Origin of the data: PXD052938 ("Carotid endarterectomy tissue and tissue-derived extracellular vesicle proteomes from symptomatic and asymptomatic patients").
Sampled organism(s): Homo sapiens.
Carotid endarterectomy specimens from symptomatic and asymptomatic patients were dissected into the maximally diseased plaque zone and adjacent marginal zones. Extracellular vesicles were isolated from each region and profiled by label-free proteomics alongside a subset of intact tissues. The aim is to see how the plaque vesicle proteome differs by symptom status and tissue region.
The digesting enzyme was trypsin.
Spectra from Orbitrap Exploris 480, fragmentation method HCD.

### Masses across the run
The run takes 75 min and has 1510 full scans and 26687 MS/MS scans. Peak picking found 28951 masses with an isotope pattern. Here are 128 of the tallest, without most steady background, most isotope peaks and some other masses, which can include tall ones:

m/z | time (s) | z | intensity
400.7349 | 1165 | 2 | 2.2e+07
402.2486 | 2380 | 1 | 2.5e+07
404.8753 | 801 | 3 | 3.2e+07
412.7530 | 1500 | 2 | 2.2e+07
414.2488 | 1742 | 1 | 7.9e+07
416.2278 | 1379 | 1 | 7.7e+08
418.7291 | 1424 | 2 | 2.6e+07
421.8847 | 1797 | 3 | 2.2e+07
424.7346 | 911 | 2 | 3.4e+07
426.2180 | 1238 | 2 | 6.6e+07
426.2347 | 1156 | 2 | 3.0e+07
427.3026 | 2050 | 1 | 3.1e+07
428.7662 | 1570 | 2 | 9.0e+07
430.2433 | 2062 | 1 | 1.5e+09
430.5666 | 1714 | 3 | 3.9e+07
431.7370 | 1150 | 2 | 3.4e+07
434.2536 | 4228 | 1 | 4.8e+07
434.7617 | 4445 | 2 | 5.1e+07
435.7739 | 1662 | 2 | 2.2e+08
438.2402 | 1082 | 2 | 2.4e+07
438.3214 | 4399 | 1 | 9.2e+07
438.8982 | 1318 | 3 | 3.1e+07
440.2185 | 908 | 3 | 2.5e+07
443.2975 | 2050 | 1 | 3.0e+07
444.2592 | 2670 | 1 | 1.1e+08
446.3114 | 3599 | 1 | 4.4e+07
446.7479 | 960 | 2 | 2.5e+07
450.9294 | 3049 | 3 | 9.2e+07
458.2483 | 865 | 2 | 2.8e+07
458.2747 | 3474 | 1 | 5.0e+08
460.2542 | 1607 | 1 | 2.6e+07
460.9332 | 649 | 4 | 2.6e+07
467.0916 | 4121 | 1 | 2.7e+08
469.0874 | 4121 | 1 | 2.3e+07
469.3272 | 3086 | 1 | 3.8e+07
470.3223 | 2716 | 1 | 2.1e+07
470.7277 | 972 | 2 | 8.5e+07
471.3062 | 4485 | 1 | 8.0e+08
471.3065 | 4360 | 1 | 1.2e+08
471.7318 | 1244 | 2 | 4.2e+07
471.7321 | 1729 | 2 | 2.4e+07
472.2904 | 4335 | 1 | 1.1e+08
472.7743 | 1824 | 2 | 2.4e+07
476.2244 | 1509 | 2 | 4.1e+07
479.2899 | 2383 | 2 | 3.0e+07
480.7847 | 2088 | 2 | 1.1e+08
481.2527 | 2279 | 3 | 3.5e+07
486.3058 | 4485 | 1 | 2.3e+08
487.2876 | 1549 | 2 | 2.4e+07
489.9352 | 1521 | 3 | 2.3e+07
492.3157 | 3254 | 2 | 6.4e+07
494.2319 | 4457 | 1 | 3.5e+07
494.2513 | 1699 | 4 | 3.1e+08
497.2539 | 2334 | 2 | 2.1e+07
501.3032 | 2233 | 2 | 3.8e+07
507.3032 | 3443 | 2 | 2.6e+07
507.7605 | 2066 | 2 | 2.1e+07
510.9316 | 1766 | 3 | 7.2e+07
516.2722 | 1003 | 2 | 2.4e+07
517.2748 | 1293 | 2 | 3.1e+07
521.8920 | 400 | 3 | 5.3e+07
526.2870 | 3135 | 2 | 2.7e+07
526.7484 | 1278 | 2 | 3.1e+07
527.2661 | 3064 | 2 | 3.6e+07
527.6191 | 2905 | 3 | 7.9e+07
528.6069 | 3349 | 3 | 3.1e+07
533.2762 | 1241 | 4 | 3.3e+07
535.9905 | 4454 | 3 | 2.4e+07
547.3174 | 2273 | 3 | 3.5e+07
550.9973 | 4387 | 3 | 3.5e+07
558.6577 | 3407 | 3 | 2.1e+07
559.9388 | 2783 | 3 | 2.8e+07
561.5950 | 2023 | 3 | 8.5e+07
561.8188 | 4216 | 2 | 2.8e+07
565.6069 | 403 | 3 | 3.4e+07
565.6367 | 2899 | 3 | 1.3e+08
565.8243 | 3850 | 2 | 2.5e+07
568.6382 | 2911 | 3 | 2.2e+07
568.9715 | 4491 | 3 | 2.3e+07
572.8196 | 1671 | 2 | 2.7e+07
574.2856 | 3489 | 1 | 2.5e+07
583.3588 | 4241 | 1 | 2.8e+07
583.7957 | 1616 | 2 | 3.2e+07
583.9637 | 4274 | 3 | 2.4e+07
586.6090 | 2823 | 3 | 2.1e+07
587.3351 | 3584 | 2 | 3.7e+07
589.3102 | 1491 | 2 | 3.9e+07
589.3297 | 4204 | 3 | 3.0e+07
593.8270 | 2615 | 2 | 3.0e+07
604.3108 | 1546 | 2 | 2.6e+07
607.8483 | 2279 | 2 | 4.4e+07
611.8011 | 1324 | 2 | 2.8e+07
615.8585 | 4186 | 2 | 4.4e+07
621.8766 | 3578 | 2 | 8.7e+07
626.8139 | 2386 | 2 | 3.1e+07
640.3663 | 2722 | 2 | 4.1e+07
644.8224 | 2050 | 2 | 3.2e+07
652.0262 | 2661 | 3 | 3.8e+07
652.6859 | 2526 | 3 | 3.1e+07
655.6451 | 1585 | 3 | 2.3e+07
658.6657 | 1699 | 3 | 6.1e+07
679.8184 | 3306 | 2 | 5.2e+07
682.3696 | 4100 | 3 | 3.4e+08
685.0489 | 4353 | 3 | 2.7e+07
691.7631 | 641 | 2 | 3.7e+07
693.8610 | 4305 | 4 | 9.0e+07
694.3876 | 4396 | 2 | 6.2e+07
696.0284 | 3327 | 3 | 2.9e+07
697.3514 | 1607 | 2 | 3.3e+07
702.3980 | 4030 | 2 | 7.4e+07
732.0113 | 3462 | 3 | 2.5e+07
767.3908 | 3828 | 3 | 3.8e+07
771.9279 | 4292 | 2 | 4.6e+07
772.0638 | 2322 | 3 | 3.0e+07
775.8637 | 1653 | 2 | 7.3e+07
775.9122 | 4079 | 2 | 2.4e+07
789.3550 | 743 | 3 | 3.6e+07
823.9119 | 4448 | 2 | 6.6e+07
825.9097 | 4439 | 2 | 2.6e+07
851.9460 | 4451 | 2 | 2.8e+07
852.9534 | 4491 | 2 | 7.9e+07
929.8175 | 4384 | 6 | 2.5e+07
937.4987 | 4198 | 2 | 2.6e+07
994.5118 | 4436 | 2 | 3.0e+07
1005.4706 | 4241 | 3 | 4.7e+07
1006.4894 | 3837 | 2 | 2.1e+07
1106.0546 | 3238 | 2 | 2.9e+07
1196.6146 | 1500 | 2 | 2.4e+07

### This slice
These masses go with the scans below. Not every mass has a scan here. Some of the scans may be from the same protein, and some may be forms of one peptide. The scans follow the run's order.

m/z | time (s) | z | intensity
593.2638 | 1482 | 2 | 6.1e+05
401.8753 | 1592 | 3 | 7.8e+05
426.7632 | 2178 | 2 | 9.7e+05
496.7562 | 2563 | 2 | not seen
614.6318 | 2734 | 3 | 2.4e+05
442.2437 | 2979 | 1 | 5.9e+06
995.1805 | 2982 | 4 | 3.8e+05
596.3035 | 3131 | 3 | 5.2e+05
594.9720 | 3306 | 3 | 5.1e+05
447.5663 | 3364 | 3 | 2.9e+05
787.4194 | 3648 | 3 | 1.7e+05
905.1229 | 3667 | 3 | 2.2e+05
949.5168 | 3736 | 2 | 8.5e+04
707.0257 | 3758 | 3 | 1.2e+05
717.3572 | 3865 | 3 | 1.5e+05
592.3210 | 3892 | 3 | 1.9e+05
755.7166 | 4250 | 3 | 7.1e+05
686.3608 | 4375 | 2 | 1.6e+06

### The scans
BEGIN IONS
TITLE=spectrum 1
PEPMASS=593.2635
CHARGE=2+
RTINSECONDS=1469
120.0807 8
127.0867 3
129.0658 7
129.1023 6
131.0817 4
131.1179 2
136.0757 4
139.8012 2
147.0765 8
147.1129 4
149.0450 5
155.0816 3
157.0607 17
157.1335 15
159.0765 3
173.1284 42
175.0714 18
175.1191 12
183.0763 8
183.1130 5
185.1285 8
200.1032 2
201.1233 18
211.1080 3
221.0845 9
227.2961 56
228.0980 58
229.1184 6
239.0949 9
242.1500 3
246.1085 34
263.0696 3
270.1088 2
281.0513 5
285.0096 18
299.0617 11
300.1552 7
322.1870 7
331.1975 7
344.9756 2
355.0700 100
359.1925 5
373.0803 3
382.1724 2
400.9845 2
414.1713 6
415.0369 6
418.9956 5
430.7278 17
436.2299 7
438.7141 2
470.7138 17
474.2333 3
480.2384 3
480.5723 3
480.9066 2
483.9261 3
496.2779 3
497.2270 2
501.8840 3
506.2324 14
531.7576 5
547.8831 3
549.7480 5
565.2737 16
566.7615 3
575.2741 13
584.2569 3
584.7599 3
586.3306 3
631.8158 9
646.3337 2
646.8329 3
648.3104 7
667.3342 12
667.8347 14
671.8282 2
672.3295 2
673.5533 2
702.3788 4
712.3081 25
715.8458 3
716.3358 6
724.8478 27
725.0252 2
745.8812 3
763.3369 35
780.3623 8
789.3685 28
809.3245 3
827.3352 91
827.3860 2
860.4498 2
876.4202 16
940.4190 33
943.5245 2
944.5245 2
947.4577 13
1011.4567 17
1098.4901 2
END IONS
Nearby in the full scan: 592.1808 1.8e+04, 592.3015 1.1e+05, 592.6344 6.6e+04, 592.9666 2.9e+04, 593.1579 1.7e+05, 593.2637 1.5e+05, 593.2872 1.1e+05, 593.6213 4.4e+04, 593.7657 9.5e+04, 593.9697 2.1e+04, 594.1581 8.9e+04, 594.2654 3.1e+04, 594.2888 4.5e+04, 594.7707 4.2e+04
Match: SSALDM[Oxidation]ENFR - 99%
From: Inter-alpha-trypsin inhibitor heavy chain H2 (ITIH2, P19823)
What each peak is: 120.0807 imm F, 147.0765 a2, 157.0607 b2-H2O, 175.0714 b2, 175.1191 y1, 228.0980 b3-H2O, 246.1085 b3, 300.1552 internal ALD, 322.1870 y2, 331.1975 a4, 359.1925 b4, 382.1724 y6-CH4SO++, 414.1713 y6++, 436.2299 y3, 438.7141 y7-CH4SO++, 470.7138 y7++, 474.2333 y8-CH4SO++, 497.2270 y8-H2O++, 506.2324 y8++, 549.7480 y9++, 565.2737 y4, 584.2569 precursor-H2O++, 584.7599 precursor-H2O++ 13C, 648.3104 y5-CH4SO, 712.3081 y5, 763.3369 y6-CH4SO, 809.3245 y6-H2O, 827.3352 y6, 876.4202 y7-CH4SO, 940.4190 y7, 947.4577 y8-CH4SO, 1011.4567 y8, 1098.4901 y9

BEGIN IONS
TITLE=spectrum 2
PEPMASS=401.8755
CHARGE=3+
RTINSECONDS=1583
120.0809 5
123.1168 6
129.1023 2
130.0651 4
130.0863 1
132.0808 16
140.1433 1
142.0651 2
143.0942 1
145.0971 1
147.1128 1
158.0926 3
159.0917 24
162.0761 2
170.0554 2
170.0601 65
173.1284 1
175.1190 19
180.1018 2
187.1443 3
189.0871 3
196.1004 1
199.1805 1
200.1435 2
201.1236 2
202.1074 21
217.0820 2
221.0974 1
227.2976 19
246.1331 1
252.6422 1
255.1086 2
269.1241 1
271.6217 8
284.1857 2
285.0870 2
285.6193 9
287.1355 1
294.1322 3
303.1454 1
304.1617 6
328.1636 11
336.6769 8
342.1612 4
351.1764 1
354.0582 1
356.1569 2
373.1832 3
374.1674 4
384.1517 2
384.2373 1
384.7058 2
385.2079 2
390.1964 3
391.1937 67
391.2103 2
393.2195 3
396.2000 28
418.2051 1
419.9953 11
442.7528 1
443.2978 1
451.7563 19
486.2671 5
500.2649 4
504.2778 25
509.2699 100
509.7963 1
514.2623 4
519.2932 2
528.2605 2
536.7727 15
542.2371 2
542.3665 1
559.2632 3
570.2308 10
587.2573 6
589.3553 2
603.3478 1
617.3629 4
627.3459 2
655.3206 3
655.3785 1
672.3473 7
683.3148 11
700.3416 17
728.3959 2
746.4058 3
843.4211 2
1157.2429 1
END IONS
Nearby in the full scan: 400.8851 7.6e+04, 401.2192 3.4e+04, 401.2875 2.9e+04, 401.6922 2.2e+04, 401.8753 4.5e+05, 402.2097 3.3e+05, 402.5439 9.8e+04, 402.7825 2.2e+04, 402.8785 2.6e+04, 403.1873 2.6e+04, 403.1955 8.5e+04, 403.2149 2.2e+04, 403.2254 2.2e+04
Match: WDRELISER - 99%
From: Hemopexin (HPX, P02790)
What each peak is: 158.0926 y1-NH3, 159.0917 imm W, 173.1284 internal IS-CO, 175.1190 y1, 189.0871 internal SE-CO, 196.1004 y3++, 201.1236 internal IS, 217.0820 internal SE, 221.0974 b3-NH3++, 252.6422 y4++, 285.6193 b4-NH3++, 287.1355 y2-NH3, 294.1322 b4++, 304.1617 y2, 342.1612 b5-NH3++, 373.1832 y3-H2O, 374.1674 y3-NH3, 391.1937 y3, 396.2000 precursor-NH3+++, 442.7528 y7-H2O++, 451.7563 y7++, 486.2671 y4-H2O, 500.2649 y8-H2O++, 504.2778 y4, 509.2699 y8++, 514.2623 internal DREL, 559.2632 a4, 570.2308 b4-NH3, 587.2573 b4, 617.3629 y5, 672.3473 a5, 683.3148 b5-NH3, 700.3416 b5, 728.3959 y6-H2O, 746.4058 y6

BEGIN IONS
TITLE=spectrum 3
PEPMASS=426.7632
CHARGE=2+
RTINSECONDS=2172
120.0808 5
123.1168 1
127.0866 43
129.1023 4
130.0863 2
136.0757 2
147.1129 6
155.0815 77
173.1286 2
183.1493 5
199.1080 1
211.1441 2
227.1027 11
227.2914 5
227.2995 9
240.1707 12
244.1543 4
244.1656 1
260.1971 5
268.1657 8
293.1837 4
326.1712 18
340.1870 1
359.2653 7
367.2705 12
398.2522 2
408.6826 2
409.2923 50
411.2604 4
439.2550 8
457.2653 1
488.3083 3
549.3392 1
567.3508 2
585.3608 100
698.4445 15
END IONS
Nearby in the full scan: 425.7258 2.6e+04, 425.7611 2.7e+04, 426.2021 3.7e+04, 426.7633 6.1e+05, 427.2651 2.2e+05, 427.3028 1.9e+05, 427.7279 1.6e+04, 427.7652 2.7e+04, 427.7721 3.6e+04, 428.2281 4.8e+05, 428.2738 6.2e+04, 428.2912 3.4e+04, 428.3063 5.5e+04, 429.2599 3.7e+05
Match: GPIPEVLK - 99%
From: Cathepsin D (CTSD, P07339)
What each peak is: 127.0866 a2, 129.1023 y1-H2O, 130.0863 y1-NH3, 147.1129 y1, 155.0815 b2, 183.1493 internal PI-CO, 199.1080 internal PE-CO, 211.1441 internal PI, 227.1027 internal PE, 240.1707 a3, 260.1971 y2, 268.1657 b3, 293.1837 y5++, 326.1712 internal PEV, 340.1870 internal IPE, 359.2653 y3, 398.2522 y7++, 439.2550 internal IPEV, 488.3083 y4, 567.3508 y5-H2O, 585.3608 y5, 698.4445 y6

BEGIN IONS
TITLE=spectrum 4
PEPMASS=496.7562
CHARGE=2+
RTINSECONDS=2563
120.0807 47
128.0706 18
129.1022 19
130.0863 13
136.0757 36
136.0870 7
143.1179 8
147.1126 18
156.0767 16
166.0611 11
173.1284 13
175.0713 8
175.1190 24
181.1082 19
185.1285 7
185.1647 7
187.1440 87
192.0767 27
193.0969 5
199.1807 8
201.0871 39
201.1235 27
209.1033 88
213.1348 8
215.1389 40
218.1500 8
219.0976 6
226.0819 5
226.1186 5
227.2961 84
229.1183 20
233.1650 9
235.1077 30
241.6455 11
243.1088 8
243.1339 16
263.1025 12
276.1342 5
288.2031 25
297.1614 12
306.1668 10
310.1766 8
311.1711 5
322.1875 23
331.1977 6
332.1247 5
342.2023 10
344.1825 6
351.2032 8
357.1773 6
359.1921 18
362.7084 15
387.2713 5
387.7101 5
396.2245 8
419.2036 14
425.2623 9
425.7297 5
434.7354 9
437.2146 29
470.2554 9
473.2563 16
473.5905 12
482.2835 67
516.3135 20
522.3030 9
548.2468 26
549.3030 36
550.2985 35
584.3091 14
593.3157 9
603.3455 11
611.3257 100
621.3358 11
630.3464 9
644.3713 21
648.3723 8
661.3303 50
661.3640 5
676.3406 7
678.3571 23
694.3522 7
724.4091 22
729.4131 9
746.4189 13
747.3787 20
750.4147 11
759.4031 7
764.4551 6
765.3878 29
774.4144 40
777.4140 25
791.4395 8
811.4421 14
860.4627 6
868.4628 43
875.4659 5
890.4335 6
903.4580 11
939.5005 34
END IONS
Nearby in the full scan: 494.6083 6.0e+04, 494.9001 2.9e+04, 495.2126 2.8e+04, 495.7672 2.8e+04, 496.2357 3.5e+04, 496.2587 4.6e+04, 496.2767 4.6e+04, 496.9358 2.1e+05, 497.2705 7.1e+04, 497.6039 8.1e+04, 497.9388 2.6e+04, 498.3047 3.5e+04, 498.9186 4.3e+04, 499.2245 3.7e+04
Match: RFDEILEA - 60%; else something else - 40%
From: Pyruvate kinase PKM (PKM, P14618), if the peptide is right
What each peak is: 120.0807 imm F, 201.0871 y2-H2O, 219.0976 y2, 387.7101 b6++, 419.2036 b3, 548.2468 b4, 661.3303 b5, 746.4189 a6, 774.4144 b6, 875.4659 a7, 903.4580 b7

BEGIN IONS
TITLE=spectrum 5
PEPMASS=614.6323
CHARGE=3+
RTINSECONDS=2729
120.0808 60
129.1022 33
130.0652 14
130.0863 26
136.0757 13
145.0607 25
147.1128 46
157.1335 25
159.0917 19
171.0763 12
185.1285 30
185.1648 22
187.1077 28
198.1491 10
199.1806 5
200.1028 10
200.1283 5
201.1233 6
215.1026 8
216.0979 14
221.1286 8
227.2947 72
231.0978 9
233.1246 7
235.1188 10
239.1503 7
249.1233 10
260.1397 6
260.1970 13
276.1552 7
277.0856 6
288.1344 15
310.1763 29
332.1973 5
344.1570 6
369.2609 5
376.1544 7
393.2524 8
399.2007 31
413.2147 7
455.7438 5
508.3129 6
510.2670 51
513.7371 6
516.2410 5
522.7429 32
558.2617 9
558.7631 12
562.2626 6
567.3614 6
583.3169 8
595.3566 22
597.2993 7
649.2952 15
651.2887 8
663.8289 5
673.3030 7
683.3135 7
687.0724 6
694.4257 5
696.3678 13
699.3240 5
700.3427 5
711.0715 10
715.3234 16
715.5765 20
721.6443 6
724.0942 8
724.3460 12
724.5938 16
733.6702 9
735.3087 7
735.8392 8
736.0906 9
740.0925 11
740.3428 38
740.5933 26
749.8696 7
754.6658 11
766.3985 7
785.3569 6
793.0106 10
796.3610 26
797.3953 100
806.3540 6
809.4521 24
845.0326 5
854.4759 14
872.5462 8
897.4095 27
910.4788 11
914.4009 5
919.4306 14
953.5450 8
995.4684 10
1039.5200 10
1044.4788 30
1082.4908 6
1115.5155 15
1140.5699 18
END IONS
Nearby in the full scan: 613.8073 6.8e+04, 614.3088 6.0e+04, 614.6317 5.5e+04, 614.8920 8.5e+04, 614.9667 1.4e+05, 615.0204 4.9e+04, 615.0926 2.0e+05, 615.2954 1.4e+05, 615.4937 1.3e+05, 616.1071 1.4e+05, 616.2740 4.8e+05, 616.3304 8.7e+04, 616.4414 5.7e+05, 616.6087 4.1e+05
Match: SGAQATWTELPW[Trp->Kynurenin]PHEK - 90%
From: Hemopexin (HPX, P02790)
What each peak is: 129.1022 y1-H2O, 130.0863 y1-NH3, 145.0607 b2, 147.1128 y1, 159.0917 imm W, 216.0979 b3, 276.1552 y2, 344.1570 b4, 399.2007 y6++, 413.2147 y3, 455.7438 y7++, 510.2670 y4, 516.2410 b6, 651.2887 internal PW[Trp->Kynurenin]PHE, 663.8289 y10++, 683.3135 y5-NH3, 700.3427 y5, 749.8696 y12++, 785.3569 b8-H2O, 797.3953 y6, 910.4788 y7, 914.4009 b9-H2O, 1039.5200 y8, 1140.5699 y9

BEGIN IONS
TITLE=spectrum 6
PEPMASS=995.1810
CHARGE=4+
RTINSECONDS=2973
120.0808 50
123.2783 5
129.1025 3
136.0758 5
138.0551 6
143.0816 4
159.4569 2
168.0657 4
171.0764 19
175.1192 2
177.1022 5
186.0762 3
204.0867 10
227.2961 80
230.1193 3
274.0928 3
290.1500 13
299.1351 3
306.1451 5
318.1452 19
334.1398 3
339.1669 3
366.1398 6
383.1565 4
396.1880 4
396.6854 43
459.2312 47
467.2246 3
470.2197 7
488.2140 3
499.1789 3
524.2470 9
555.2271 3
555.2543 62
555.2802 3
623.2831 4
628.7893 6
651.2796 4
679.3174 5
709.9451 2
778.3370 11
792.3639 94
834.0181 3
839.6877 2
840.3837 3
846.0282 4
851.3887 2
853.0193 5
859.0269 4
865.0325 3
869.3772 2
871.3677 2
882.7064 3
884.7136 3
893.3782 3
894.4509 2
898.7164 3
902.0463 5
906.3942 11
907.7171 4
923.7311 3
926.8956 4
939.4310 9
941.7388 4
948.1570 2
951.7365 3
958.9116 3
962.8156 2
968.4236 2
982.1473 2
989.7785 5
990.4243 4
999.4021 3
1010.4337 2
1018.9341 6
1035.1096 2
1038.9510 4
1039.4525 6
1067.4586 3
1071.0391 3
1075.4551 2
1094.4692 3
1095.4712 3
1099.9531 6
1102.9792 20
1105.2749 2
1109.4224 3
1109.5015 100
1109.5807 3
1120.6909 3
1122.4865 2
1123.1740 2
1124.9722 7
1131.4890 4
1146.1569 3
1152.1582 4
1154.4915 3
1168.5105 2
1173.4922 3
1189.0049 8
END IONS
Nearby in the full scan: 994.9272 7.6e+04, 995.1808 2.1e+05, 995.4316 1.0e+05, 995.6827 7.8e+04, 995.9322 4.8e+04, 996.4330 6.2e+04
Match: unidentified

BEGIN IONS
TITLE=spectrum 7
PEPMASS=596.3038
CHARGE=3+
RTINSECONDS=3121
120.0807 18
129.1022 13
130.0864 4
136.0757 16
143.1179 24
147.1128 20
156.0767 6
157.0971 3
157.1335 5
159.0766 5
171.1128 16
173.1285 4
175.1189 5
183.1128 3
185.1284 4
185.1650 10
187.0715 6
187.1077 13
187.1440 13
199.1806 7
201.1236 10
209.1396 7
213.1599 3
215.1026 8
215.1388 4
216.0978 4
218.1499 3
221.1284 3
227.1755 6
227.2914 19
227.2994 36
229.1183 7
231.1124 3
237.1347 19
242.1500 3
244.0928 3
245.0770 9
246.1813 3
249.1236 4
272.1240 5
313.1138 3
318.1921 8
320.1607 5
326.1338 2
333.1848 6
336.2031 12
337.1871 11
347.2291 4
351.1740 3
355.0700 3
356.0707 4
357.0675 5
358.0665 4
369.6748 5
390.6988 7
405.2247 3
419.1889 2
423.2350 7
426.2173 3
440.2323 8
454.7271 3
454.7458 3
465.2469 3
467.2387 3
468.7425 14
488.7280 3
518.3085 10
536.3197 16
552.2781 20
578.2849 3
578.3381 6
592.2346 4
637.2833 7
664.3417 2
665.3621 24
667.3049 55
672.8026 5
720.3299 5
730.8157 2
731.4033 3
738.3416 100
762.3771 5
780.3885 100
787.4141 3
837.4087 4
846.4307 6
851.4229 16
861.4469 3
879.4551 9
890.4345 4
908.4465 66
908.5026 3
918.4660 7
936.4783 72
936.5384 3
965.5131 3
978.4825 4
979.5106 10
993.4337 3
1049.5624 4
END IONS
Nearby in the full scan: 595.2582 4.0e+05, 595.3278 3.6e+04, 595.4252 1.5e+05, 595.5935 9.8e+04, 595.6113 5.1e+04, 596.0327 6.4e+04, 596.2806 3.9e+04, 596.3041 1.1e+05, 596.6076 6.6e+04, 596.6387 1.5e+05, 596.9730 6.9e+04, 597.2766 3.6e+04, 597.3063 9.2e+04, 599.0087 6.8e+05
Match: HVVSLEDVGLADSQW[Trp->Kynurenin]K - 90%
From: Thrombospondin-2 (THBS2, P35442)
What each peak is: 129.1022 y1-H2O, 130.0864 y1-NH3, 143.1179 internal GL-CO, 147.1128 y1, 157.0971 internal VG, 157.1335 internal LA-CO, 159.0766 internal AD-CO, 171.1128 internal GL, 173.1285 internal SL-CO, 183.1128 internal SL-H2O, 185.1284 internal LA, 187.0715 internal AD, 187.1077 internal VS, 201.1236 internal SL, 209.1396 a2, 215.1026 internal DV, 216.0978 internal SQ, 237.1347 b2, 242.1500 internal GLA, 245.0770 internal ED, 272.1240 internal DVG, 318.1921 b3-H2O, 320.1607 y2-NH3, 333.1848 b6++, 336.2031 b3, 337.1871 y2, 369.6748 y6++, 390.6988 b7++, 405.2247 b4-H2O, 423.2350 b4, 426.2173 y7++, 440.2323 b8++, 454.7271 y8++, 465.2469 y3, 468.7425 b9++, 518.3085 b5-H2O, 536.3197 b5, 552.2781 y4, 665.3621 b6, 667.3049 y5, 720.3299 y6-H2O, 738.3416 y6, 762.3771 b7-H2O, 780.3885 b7, 851.4229 y7, 861.4469 b8-H2O, 879.4551 b8, 890.4345 y8-H2O, 908.4465 y8, 918.4660 b9-H2O, 936.4783 b9, 1049.5624 b10

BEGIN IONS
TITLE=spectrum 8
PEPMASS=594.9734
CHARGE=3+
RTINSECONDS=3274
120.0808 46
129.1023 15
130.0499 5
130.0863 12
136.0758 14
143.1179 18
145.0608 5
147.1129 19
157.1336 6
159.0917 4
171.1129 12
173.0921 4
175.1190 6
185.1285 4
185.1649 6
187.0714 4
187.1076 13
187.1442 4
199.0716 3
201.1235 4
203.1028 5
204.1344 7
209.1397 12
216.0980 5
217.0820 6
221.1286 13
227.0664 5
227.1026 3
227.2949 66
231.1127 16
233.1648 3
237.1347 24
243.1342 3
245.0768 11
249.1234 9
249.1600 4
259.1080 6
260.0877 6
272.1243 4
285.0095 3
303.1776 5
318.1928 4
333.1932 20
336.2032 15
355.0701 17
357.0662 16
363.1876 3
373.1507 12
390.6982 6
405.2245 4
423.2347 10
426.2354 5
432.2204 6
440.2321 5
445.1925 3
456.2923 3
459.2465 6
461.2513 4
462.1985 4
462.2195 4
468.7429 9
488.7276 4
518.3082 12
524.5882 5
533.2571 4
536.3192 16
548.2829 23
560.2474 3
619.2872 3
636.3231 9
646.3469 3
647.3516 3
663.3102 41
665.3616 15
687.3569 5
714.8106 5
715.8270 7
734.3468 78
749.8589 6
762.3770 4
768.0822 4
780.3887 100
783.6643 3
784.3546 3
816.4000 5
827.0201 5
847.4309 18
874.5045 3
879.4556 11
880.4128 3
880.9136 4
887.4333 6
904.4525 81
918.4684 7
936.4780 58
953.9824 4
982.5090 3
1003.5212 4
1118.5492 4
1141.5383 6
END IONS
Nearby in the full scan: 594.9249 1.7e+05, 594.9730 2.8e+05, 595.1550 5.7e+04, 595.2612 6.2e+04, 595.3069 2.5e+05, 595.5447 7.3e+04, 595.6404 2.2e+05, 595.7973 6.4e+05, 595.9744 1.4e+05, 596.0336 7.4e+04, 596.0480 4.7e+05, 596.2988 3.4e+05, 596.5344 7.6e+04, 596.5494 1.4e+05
Against scan 7, the neutral mass is about 3.99 Da lighter. Recurring here: scan 7's b6, b7, b7++, b8, b8++, b9, b9++ and y1. Shifted by that mass: scan 7's y2 to 333.1932, y3 to 461.2513, y4 to 548.2829, y5 to 663.3102, y6 to 734.3468.
Match: HVVSLEDVGLADSQWK - 99%
From: Thrombospondin-2 (THBS2, P35442)
What each peak is: 129.1023 y1-H2O, 130.0863 y1-NH3, 143.1179 internal GL-CO, 147.1129 y1, 157.1336 internal LA-CO, 159.0917 imm W, 171.1129 internal GL, 185.1285 internal LA, 187.0714 internal AD, 187.1076 internal VS, 201.1235 internal SL, 209.1397 a2, 216.0980 internal SQ, 217.0820 internal ED-CO, 227.0664 internal ED-H2O, 237.1347 b2, 243.1342 internal LE, 245.0768 internal ED, 272.1243 internal DVG, 318.1928 b3-H2O, 333.1932 y2, 336.2032 b3, 390.6982 b7++, 405.2245 b4-H2O, 423.2347 b4, 440.2321 b8++, 445.1925 internal SLED, 461.2513 y3, 468.7429 b9++, 518.3082 b5-H2O, 536.3192 b5, 548.2829 y4, 647.3516 b6-H2O, 663.3102 y5, 665.3616 b6, 734.3468 y6, 762.3770 b7-H2O, 780.3887 b7, 847.4309 y7, 879.4556 b8, 887.4333 y8-NH3, 904.4525 y8, 918.4684 b9-H2O, 936.4780 b9, 1003.5212 y9, 1118.5492 y10
Likely also present: SGDTLLLLHHGDFSAEEVFHR (4+), giving 145.0608 b2, 175.1190 y1, 260.0877 b3, 459.2465 y3, 687.3569 y5, 816.4000 y6

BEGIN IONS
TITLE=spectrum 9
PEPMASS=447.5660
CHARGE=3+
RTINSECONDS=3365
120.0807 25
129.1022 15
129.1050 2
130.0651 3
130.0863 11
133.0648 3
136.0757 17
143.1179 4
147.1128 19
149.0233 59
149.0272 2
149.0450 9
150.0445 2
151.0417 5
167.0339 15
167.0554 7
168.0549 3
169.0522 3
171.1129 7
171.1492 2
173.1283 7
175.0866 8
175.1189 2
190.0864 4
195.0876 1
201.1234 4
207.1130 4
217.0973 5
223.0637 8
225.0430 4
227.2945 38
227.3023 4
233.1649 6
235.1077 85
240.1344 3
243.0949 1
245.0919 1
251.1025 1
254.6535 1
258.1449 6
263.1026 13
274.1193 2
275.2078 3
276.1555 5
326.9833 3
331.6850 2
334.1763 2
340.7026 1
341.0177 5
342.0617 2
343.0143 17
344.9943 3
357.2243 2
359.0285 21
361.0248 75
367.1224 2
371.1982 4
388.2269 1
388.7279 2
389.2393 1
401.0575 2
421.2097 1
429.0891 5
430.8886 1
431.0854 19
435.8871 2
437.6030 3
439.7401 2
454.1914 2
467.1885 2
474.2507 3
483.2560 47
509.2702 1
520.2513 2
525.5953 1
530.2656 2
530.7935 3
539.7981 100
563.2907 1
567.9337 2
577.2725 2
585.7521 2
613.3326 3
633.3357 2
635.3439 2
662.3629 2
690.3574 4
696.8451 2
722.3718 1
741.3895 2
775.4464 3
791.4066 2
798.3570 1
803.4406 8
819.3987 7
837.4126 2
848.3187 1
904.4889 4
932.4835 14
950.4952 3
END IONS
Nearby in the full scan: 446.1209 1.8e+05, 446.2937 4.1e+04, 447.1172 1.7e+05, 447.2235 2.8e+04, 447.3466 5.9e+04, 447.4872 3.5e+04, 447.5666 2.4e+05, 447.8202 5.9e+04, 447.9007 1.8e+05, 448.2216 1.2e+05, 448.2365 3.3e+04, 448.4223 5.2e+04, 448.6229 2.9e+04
Match: DFISRFEGLEK - 99%
From: Glutathione S-transferase Mu 2 (GSTM2, P28161) (or a close relative)
What each peak is: 120.0807 imm F, 129.1022 y1-H2O, 130.0863 y1-NH3, 147.1128 y1, 235.1077 a2, 245.0919 b2-H2O, 258.1449 y2-H2O, 263.1026 b2, 276.1555 y2, 357.2243 internal ISR, 389.2393 y3, 439.7401 y7++, 474.2507 y8-H2O++, 483.2560 y8++, 520.2513 internal SRFE, 530.7935 y9-H2O++, 539.7981 y9++, 613.3326 y10++, 722.3718 y6

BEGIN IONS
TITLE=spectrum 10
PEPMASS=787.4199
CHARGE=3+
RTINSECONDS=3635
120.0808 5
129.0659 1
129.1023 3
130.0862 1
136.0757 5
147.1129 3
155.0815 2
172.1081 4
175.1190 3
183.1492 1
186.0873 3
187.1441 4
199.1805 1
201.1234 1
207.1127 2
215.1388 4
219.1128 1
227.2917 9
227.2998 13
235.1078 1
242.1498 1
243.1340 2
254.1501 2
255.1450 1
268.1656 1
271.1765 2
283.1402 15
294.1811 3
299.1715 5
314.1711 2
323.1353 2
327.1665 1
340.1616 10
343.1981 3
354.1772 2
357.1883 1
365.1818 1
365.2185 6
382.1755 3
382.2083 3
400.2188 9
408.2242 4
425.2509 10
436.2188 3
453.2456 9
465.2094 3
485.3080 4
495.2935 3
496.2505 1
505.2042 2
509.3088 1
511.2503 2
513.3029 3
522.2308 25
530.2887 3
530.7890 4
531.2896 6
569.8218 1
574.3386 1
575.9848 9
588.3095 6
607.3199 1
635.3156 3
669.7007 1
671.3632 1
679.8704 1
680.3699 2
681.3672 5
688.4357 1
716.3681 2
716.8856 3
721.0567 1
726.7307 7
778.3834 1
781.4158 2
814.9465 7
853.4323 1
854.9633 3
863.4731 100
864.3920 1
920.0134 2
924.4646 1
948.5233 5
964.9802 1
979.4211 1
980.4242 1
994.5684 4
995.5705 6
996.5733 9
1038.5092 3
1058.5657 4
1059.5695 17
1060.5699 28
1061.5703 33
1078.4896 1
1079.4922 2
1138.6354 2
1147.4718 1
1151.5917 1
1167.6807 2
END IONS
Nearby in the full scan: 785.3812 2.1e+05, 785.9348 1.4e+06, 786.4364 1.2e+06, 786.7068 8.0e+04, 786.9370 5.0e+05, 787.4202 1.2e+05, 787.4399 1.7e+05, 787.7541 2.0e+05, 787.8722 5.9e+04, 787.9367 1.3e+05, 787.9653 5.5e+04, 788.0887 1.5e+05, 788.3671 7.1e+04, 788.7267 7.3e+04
Match: [Gln->pyro-Glu]-QAPGQGLPPVAPILNAHQPSTQR - 99%
From: Integrin alpha-7 (ITGA7, Q13683)
What each peak is: 155.0815 a2, 175.1190 y1, 268.1656 internal GLP, 283.1402 internal PGQ, 294.1811 internal PPV, 299.1715 internal QGL, 340.1616 internal PGQG, 354.1772 internal APGQ, 365.2185 internal GLPP, 453.2456 internal PGQGL, 465.2094 b5, 505.2042 b6-NH3, 509.3088 internal PILNA, 522.2308 b6, 588.3095 y5, 607.3199 a7, 635.3156 b7, 681.3672 y12++, 716.3681 y6, 716.8856 y13++, 726.7307 y21+++, 781.4158 precursor-H2O+++, 814.9465 y15++, 853.4323 y7, 854.9633 y16-NH3++, 863.4731 y16++, 920.0134 y17++, 924.4646 y8, 948.5233 y18++, 1038.5092 y9, 1151.5917 y10

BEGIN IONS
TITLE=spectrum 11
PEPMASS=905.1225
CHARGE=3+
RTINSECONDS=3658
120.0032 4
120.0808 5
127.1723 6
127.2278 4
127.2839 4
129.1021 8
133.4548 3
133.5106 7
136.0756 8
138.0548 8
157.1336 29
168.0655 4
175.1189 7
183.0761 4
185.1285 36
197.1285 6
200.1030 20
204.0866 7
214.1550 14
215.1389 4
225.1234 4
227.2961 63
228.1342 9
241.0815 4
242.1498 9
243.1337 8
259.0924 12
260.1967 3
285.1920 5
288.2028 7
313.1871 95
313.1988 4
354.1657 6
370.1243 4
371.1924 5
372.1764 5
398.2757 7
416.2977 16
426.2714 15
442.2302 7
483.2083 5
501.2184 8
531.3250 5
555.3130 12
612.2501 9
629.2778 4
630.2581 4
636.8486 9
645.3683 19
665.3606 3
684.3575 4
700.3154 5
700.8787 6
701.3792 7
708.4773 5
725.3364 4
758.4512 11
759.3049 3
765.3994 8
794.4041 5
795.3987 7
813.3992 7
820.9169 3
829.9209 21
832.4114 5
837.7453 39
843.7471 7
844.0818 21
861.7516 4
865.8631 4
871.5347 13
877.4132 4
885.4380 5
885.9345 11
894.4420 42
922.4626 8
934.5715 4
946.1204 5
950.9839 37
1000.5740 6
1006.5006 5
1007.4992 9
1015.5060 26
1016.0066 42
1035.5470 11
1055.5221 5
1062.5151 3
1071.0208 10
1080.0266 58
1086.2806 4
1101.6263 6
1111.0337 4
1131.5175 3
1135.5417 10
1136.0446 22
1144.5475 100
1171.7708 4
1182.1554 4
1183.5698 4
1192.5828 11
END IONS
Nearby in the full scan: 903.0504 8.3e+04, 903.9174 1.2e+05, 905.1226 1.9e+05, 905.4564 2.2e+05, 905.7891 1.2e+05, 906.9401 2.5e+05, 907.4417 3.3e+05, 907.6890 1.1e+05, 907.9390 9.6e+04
Match: IAQLEEELEEEQGNTELINDRLK - 99%
From: Myosin-9 (MYH9, P35579)
What each peak is: 129.1021 y1-H2O, 157.1336 a2, 185.1285 b2, 200.1030 internal AQ, 214.1550 internal QL-CO, 215.1389 internal LE-CO, 225.1234 internal LE-H2O, 228.1342 internal IN, 241.0815 internal EE-H2O, 242.1498 internal QL, 243.1337 internal LE, 259.0924 internal EE, 260.1967 y2, 285.1920 a3, 313.1871 b3, 354.1657 internal LEE-H2O, 371.1924 internal QLE, 372.1764 internal LEE, 398.2757 a4, 416.2977 y3, 426.2714 b4, 442.2302 internal AQLE, 501.2184 internal LEEE, 531.3250 y4, 555.3130 b5, 636.8486 y11++, 645.3683 y5, 684.3575 b6, 700.8787 y12++, 701.3792 y12++ 13C, 758.4512 y6, 765.3994 y13++, 813.3992 b7, 820.9169 y14-H2O++, 829.9209 y14++, 843.7471 y21+++, 844.0818 y21+++ 13C, 871.5347 y7, 885.4380 y15-H2O++, 885.9345 y15-NH3++, 894.4420 y15++, 950.9839 y16++, 1000.5740 y8, 1006.5006 y17-H2O++, 1015.5060 y17++, 1016.0066 y17++ 13C, 1055.5221 b9, 1071.0208 y18-H2O++, 1080.0266 y18++, 1101.6263 y9, 1135.5417 y19-H2O++, 1136.0446 y19-NH3++, 1144.5475 y19++, 1192.5828 y20-NH3++

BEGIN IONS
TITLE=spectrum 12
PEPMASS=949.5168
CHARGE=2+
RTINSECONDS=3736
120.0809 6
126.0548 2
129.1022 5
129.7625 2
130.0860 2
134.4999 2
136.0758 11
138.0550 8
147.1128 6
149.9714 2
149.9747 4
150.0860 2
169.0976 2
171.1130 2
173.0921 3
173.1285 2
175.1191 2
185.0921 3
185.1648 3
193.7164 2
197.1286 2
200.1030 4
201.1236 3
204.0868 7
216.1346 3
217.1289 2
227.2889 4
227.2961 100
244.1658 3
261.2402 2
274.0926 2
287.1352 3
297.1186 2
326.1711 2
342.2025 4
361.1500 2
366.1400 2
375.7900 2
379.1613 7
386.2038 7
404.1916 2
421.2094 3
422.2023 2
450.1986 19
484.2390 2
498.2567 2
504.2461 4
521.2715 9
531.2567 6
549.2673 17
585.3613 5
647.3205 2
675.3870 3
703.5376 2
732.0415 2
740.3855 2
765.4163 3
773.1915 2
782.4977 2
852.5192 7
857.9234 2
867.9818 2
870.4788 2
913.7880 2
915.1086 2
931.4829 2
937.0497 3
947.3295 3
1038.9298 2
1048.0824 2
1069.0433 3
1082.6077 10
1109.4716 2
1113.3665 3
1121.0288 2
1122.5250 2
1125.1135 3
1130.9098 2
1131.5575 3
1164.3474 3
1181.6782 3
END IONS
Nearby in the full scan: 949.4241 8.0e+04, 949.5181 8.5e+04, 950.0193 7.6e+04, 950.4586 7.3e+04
Match: YSQAVPAVTEGPIPEVLK - 99%
From: Cathepsin D (CTSD, P07339)
What each peak is: 129.1022 y1-H2O, 130.0860 y1-NH3, 136.0758 imm Y, 147.1128 y1, 287.1352 internal SQA, 326.1711 internal PEV, 342.2025 internal EVL, 361.1500 b3-H2O, 379.1613 b3, 386.2038 internal SQAV, 422.2023 a4, 450.1986 b4, 498.2567 internal PAVTE, 521.2715 a5, 531.2567 b5-H2O, 549.2673 b5, 585.3613 y5, 675.3870 y13++, 852.5192 y8, 867.9818 y17++, 1082.6077 y10, 1181.6782 y11

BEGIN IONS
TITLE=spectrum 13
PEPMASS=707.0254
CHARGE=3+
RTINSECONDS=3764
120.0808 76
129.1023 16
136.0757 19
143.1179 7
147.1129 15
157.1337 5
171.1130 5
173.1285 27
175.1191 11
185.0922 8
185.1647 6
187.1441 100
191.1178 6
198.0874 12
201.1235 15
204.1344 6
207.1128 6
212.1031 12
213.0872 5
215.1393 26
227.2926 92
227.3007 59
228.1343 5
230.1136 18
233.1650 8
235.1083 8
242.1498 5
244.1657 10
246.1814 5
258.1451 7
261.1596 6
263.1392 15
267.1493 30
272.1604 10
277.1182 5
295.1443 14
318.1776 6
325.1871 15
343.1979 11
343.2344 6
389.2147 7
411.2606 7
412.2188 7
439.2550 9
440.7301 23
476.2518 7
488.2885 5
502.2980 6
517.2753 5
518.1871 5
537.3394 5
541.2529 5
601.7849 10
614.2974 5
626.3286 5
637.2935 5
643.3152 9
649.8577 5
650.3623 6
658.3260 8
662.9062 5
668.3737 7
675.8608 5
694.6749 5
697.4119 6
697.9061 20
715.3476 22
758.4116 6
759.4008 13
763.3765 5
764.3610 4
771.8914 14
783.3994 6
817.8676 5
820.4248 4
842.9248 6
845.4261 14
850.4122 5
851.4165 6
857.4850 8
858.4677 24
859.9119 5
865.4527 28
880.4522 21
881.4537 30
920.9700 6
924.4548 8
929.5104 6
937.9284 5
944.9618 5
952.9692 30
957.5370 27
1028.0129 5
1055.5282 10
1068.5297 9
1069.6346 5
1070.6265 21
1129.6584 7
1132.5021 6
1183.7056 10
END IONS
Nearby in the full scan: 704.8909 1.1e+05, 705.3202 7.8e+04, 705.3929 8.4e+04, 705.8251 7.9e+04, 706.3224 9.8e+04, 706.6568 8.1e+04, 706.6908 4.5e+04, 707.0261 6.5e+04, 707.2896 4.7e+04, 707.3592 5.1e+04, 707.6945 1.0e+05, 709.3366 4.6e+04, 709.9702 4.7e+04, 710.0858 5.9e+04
Match: TLGSAFLNIM[Oxidation]W[Trp->Kynurenin]PHEIANGK - 90%
From: Integrin alpha-7 (ITGA7, Q13683)
What each peak is: 120.0808 imm F, 129.1023 y1-H2O, 147.1129 y1, 187.1441 a2, 204.1344 y2, 215.1393 b2, 244.1657 a3, 258.1451 internal LGS, 272.1604 b3, 318.1776 y3, 389.2147 y4, 412.2188 b5-H2O, 488.2885 internal FLNI, 502.2980 y5, 601.7849 y10++, 626.3286 y11-CH4SO++, 658.3260 y11++, 715.3476 y12++, 763.3765 y13-NH3++, 771.8914 y13++, 845.4261 y14++, 865.4527 y8, 920.9700 y17-CH4SO++, 924.4548 y16++, 952.9692 y17++, 1055.5282 y9

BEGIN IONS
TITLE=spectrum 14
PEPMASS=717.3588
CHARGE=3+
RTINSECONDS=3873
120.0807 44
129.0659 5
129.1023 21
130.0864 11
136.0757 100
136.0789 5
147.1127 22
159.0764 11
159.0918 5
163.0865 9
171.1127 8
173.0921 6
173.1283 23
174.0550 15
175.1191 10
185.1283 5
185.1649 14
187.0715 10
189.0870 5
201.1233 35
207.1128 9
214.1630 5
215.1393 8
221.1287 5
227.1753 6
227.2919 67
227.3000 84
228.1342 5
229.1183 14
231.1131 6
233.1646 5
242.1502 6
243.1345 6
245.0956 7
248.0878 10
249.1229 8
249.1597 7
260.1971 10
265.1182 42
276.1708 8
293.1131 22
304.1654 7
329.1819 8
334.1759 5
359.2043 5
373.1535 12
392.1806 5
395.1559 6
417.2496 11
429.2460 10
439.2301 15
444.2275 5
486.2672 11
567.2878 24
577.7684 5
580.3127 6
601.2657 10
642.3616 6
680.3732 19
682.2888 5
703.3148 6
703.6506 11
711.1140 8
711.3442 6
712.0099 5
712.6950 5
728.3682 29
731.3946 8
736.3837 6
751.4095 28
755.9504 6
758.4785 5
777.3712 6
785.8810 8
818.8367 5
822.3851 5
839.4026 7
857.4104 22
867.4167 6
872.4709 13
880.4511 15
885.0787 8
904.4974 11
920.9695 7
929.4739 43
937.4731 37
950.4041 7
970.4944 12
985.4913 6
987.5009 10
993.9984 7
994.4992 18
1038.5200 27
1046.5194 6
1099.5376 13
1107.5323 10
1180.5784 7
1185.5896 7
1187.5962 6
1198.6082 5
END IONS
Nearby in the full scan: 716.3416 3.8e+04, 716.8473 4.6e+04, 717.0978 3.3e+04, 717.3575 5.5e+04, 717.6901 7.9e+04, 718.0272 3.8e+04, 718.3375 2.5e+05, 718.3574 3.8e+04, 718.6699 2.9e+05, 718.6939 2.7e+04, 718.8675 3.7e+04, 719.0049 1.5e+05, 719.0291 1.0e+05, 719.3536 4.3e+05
Match: W[Trp->Kynurenin]LLYPM[Oxidation]QVELEGGQGPGQK - 70%; else W[Trp->Kynurenin]LLYP[Oxidation]MQVELEGGQGPGQK - 15%
From: Integrin alpha-7 (ITGA7, Q13683)
What each peak is for the first candidate: 129.1023 y1-H2O, 130.0864 y1-NH3, 136.0757 imm Y, 147.1127 y1, 159.0918 imm W, 163.0865 a1, 276.1708 a2, 304.1654 b2, 373.1535 internal PM[Oxidation]Q, 417.2496 b3, 429.2460 y4, 486.2672 y5, 580.3127 b4, 601.2657 internal PM[Oxidation]QVE, 728.3682 y8, 777.3712 y15-NH3++, 785.8810 y15++, 839.4026 y9-H2O, 857.4104 y9, 867.4167 y16++, 970.4944 y10, 1099.5376 y11, 1180.5784 b9, 1198.6082 y12

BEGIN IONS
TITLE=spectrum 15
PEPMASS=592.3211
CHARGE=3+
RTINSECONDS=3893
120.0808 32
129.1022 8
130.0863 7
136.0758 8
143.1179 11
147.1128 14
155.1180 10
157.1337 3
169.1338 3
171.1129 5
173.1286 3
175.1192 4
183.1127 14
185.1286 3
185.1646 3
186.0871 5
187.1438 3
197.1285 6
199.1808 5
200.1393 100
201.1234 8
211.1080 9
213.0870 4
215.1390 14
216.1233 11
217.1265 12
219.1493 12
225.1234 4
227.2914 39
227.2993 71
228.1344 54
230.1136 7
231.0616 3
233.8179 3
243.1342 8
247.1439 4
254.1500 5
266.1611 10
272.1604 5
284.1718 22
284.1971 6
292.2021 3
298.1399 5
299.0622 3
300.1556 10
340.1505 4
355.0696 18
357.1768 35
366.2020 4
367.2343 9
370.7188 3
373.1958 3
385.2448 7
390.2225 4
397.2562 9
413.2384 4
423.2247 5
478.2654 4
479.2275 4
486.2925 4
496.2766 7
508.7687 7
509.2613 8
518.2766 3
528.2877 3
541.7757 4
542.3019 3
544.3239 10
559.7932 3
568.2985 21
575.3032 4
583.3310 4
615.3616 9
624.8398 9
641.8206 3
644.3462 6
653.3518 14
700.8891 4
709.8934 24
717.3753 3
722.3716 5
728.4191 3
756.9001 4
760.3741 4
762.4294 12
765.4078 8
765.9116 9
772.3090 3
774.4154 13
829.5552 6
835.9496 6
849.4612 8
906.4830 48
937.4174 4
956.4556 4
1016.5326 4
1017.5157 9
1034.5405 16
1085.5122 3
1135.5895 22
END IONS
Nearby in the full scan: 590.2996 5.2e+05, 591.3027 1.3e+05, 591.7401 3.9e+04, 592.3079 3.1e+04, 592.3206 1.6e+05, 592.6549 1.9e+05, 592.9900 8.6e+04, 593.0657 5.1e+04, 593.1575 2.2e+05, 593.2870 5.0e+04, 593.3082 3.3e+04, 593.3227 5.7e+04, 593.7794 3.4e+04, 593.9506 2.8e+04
Match: NLELGLTQGSFAFIHK - 99%
From: Protein Z-dependent protease inhibitor (SERPINA10, Q9UK55)
What each peak is: 120.0808 imm F, 129.1022 y1-H2O, 130.0863 y1-NH3, 143.1179 internal LG-CO, 147.1128 y1, 171.1129 internal LG, 186.0871 internal QG, 187.1438 internal LT-CO, 197.1285 internal LT-H2O, 200.1393 a2, 211.1080 b2-NH3, 215.1390 internal LT, 225.1234 internal LE-H2O, 228.1344 b2, 230.1136 internal TQ, 243.1342 internal LE, 254.1500 internal GLT-H2O, 266.1611 y2-H2O, 272.1604 internal GLT, 284.1718 y2, 284.1971 internal LGL, 300.1556 internal ELG, 340.1505 b3-NH3, 357.1768 b3, 385.2448 internal LGLT, 397.2562 y3, 413.2384 internal LELG, 508.7687 y9-H2O++, 509.2613 y9-NH3++, 544.3239 y4, 568.2985 y10++, 615.3616 y5, 624.8398 y11++, 644.3462 y12-H2O++, 653.3518 y12++, 700.8891 y13-H2O++, 709.8934 y13++, 762.4294 y6, 765.4078 y14-H2O++, 765.9116 y14-H2O++ 13C, 774.4154 y14++, 849.4612 y7, 906.4830 y8, 1016.5326 y9-H2O, 1017.5157 y9-NH3, 1034.5405 y9, 1135.5895 y10

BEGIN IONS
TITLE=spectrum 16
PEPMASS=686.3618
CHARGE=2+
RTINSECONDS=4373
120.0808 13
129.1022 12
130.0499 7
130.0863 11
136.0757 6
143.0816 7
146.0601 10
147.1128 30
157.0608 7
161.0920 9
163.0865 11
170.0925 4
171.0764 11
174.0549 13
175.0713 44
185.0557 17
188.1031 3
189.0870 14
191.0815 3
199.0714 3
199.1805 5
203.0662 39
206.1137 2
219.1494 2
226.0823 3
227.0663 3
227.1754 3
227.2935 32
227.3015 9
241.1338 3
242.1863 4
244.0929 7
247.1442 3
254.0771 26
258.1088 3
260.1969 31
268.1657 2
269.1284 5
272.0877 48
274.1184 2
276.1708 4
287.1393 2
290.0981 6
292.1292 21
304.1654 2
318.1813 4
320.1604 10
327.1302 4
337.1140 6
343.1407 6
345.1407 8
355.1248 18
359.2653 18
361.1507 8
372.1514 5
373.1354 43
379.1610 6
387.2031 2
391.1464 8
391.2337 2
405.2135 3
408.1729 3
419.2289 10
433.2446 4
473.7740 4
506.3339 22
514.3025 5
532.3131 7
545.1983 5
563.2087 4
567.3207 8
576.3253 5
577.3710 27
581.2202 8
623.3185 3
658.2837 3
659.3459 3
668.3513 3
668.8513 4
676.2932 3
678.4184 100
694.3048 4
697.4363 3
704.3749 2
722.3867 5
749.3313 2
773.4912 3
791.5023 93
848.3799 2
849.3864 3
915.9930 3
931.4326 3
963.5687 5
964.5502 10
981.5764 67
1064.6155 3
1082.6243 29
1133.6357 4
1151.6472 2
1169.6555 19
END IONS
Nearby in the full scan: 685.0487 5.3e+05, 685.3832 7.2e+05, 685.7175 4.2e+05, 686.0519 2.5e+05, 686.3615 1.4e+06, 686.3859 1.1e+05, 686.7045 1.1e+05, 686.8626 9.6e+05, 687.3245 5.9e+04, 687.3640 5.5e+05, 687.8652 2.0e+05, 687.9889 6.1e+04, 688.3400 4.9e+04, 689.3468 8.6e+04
Match: DSSTW[Trp->Kynurenin]LTAFVLK - 90%
From: Complement C4-A (C4A, P0C0L4)
What each peak is: 120.0808 imm F, 129.1022 y1-H2O, 130.0863 y1-NH3, 147.1128 y1, 161.0920 internal ST-CO, 171.0764 internal ST-H2O, 175.0713 a2, 185.0557 b2-H2O, 189.0870 internal ST, 203.0662 b2, 219.1494 internal FV-CO, 242.1863 y2-H2O, 247.1442 internal FV, 260.1969 y2, 272.0877 b3-H2O, 274.1184 internal TW[Trp->Kynurenin]-H2O, 276.1708 internal W[Trp->Kynurenin]L-CO, 290.0981 b3, 292.1292 internal TW[Trp->Kynurenin], 304.1654 internal W[Trp->Kynurenin]L, 318.1813 internal AFV, 320.1604 internal TAF, 359.2653 y3, 361.1507 internal STW[Trp->Kynurenin]-H2O, 373.1354 b4-H2O, 379.1610 internal STW[Trp->Kynurenin], 387.2031 internal TW[Trp->Kynurenin]L-H2O, 391.1464 b4, 405.2135 internal TW[Trp->Kynurenin]L, 419.2289 internal TAFV, 433.2446 internal LTAF, 506.3339 y4, 563.2087 b5-H2O, 576.3253 y10-H2O++, 577.3710 y5, 581.2202 b5, 676.2932 b6-H2O, 678.4184 y6, 694.3048 b6, 773.4912 y7-H2O, 791.5023 y7, 848.3799 b8-H2O, 849.3864 b8-H2O 13C, 963.5687 y8-H2O, 964.5502 y8-NH3, 981.5764 y8, 1064.6155 y9-H2O, 1082.6243 y9, 1151.6472 y10-H2O, 1169.6555 y10

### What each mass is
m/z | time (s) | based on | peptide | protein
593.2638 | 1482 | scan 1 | SSALDM[Oxidation]ENFR | ITIH2
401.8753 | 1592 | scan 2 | WDRELISER | HPX
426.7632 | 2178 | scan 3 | GPIPEVLK | CTSD
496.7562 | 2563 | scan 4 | RFDEILEA (uncertain) | PKM, if the peptide is right
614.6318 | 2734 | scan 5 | SGAQATWTELPW[Trp->Kynurenin]PHEK | HPX
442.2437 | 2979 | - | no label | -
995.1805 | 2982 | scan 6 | no label | -
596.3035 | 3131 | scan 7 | HVVSLEDVGLADSQW[Trp->Kynurenin]K | THBS2
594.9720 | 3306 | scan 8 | HVVSLEDVGLADSQWK | THBS2
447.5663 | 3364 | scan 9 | DFISRFEGLEK | GSTM2 (or a close relative)
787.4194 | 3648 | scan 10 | [Gln->pyro-Glu]-QAPGQGLPPVAPILNAHQPSTQR | ITGA7
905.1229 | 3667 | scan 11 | IAQLEEELEEEQGNTELINDRLK | MYH9
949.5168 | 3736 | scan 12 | YSQAVPAVTEGPIPEVLK | CTSD
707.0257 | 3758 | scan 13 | TLGSAFLNIM[Oxidation]W[Trp->Kynurenin]PHEIANGK | ITGA7
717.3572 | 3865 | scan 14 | W[Trp->Kynurenin]LLYPM[Oxidation]QVELEGGQGPGQK (site uncertain) | ITGA7
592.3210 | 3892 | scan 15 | NLELGLTQGSFAFIHK | SERPINA10
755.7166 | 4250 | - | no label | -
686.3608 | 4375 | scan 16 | DSSTW[Trp->Kynurenin]LTAFVLK | C4A

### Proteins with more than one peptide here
- Scans 2 and 5: 2 peptides of Hemopexin (HPX, P02790). These scans cover residues 81-89 and 387-402 of its 462 residues.
- Scans 3 and 12: 2 peptides of Cathepsin D (CTSD, P07339). These scans cover residues 55-72 of its 412 residues.
- Scans 10, 13 and 14: 3 peptides of Integrin alpha-7 (ITGA7, Q13683). These scans cover residues 649-671 and 899-936 of its 1181 residues.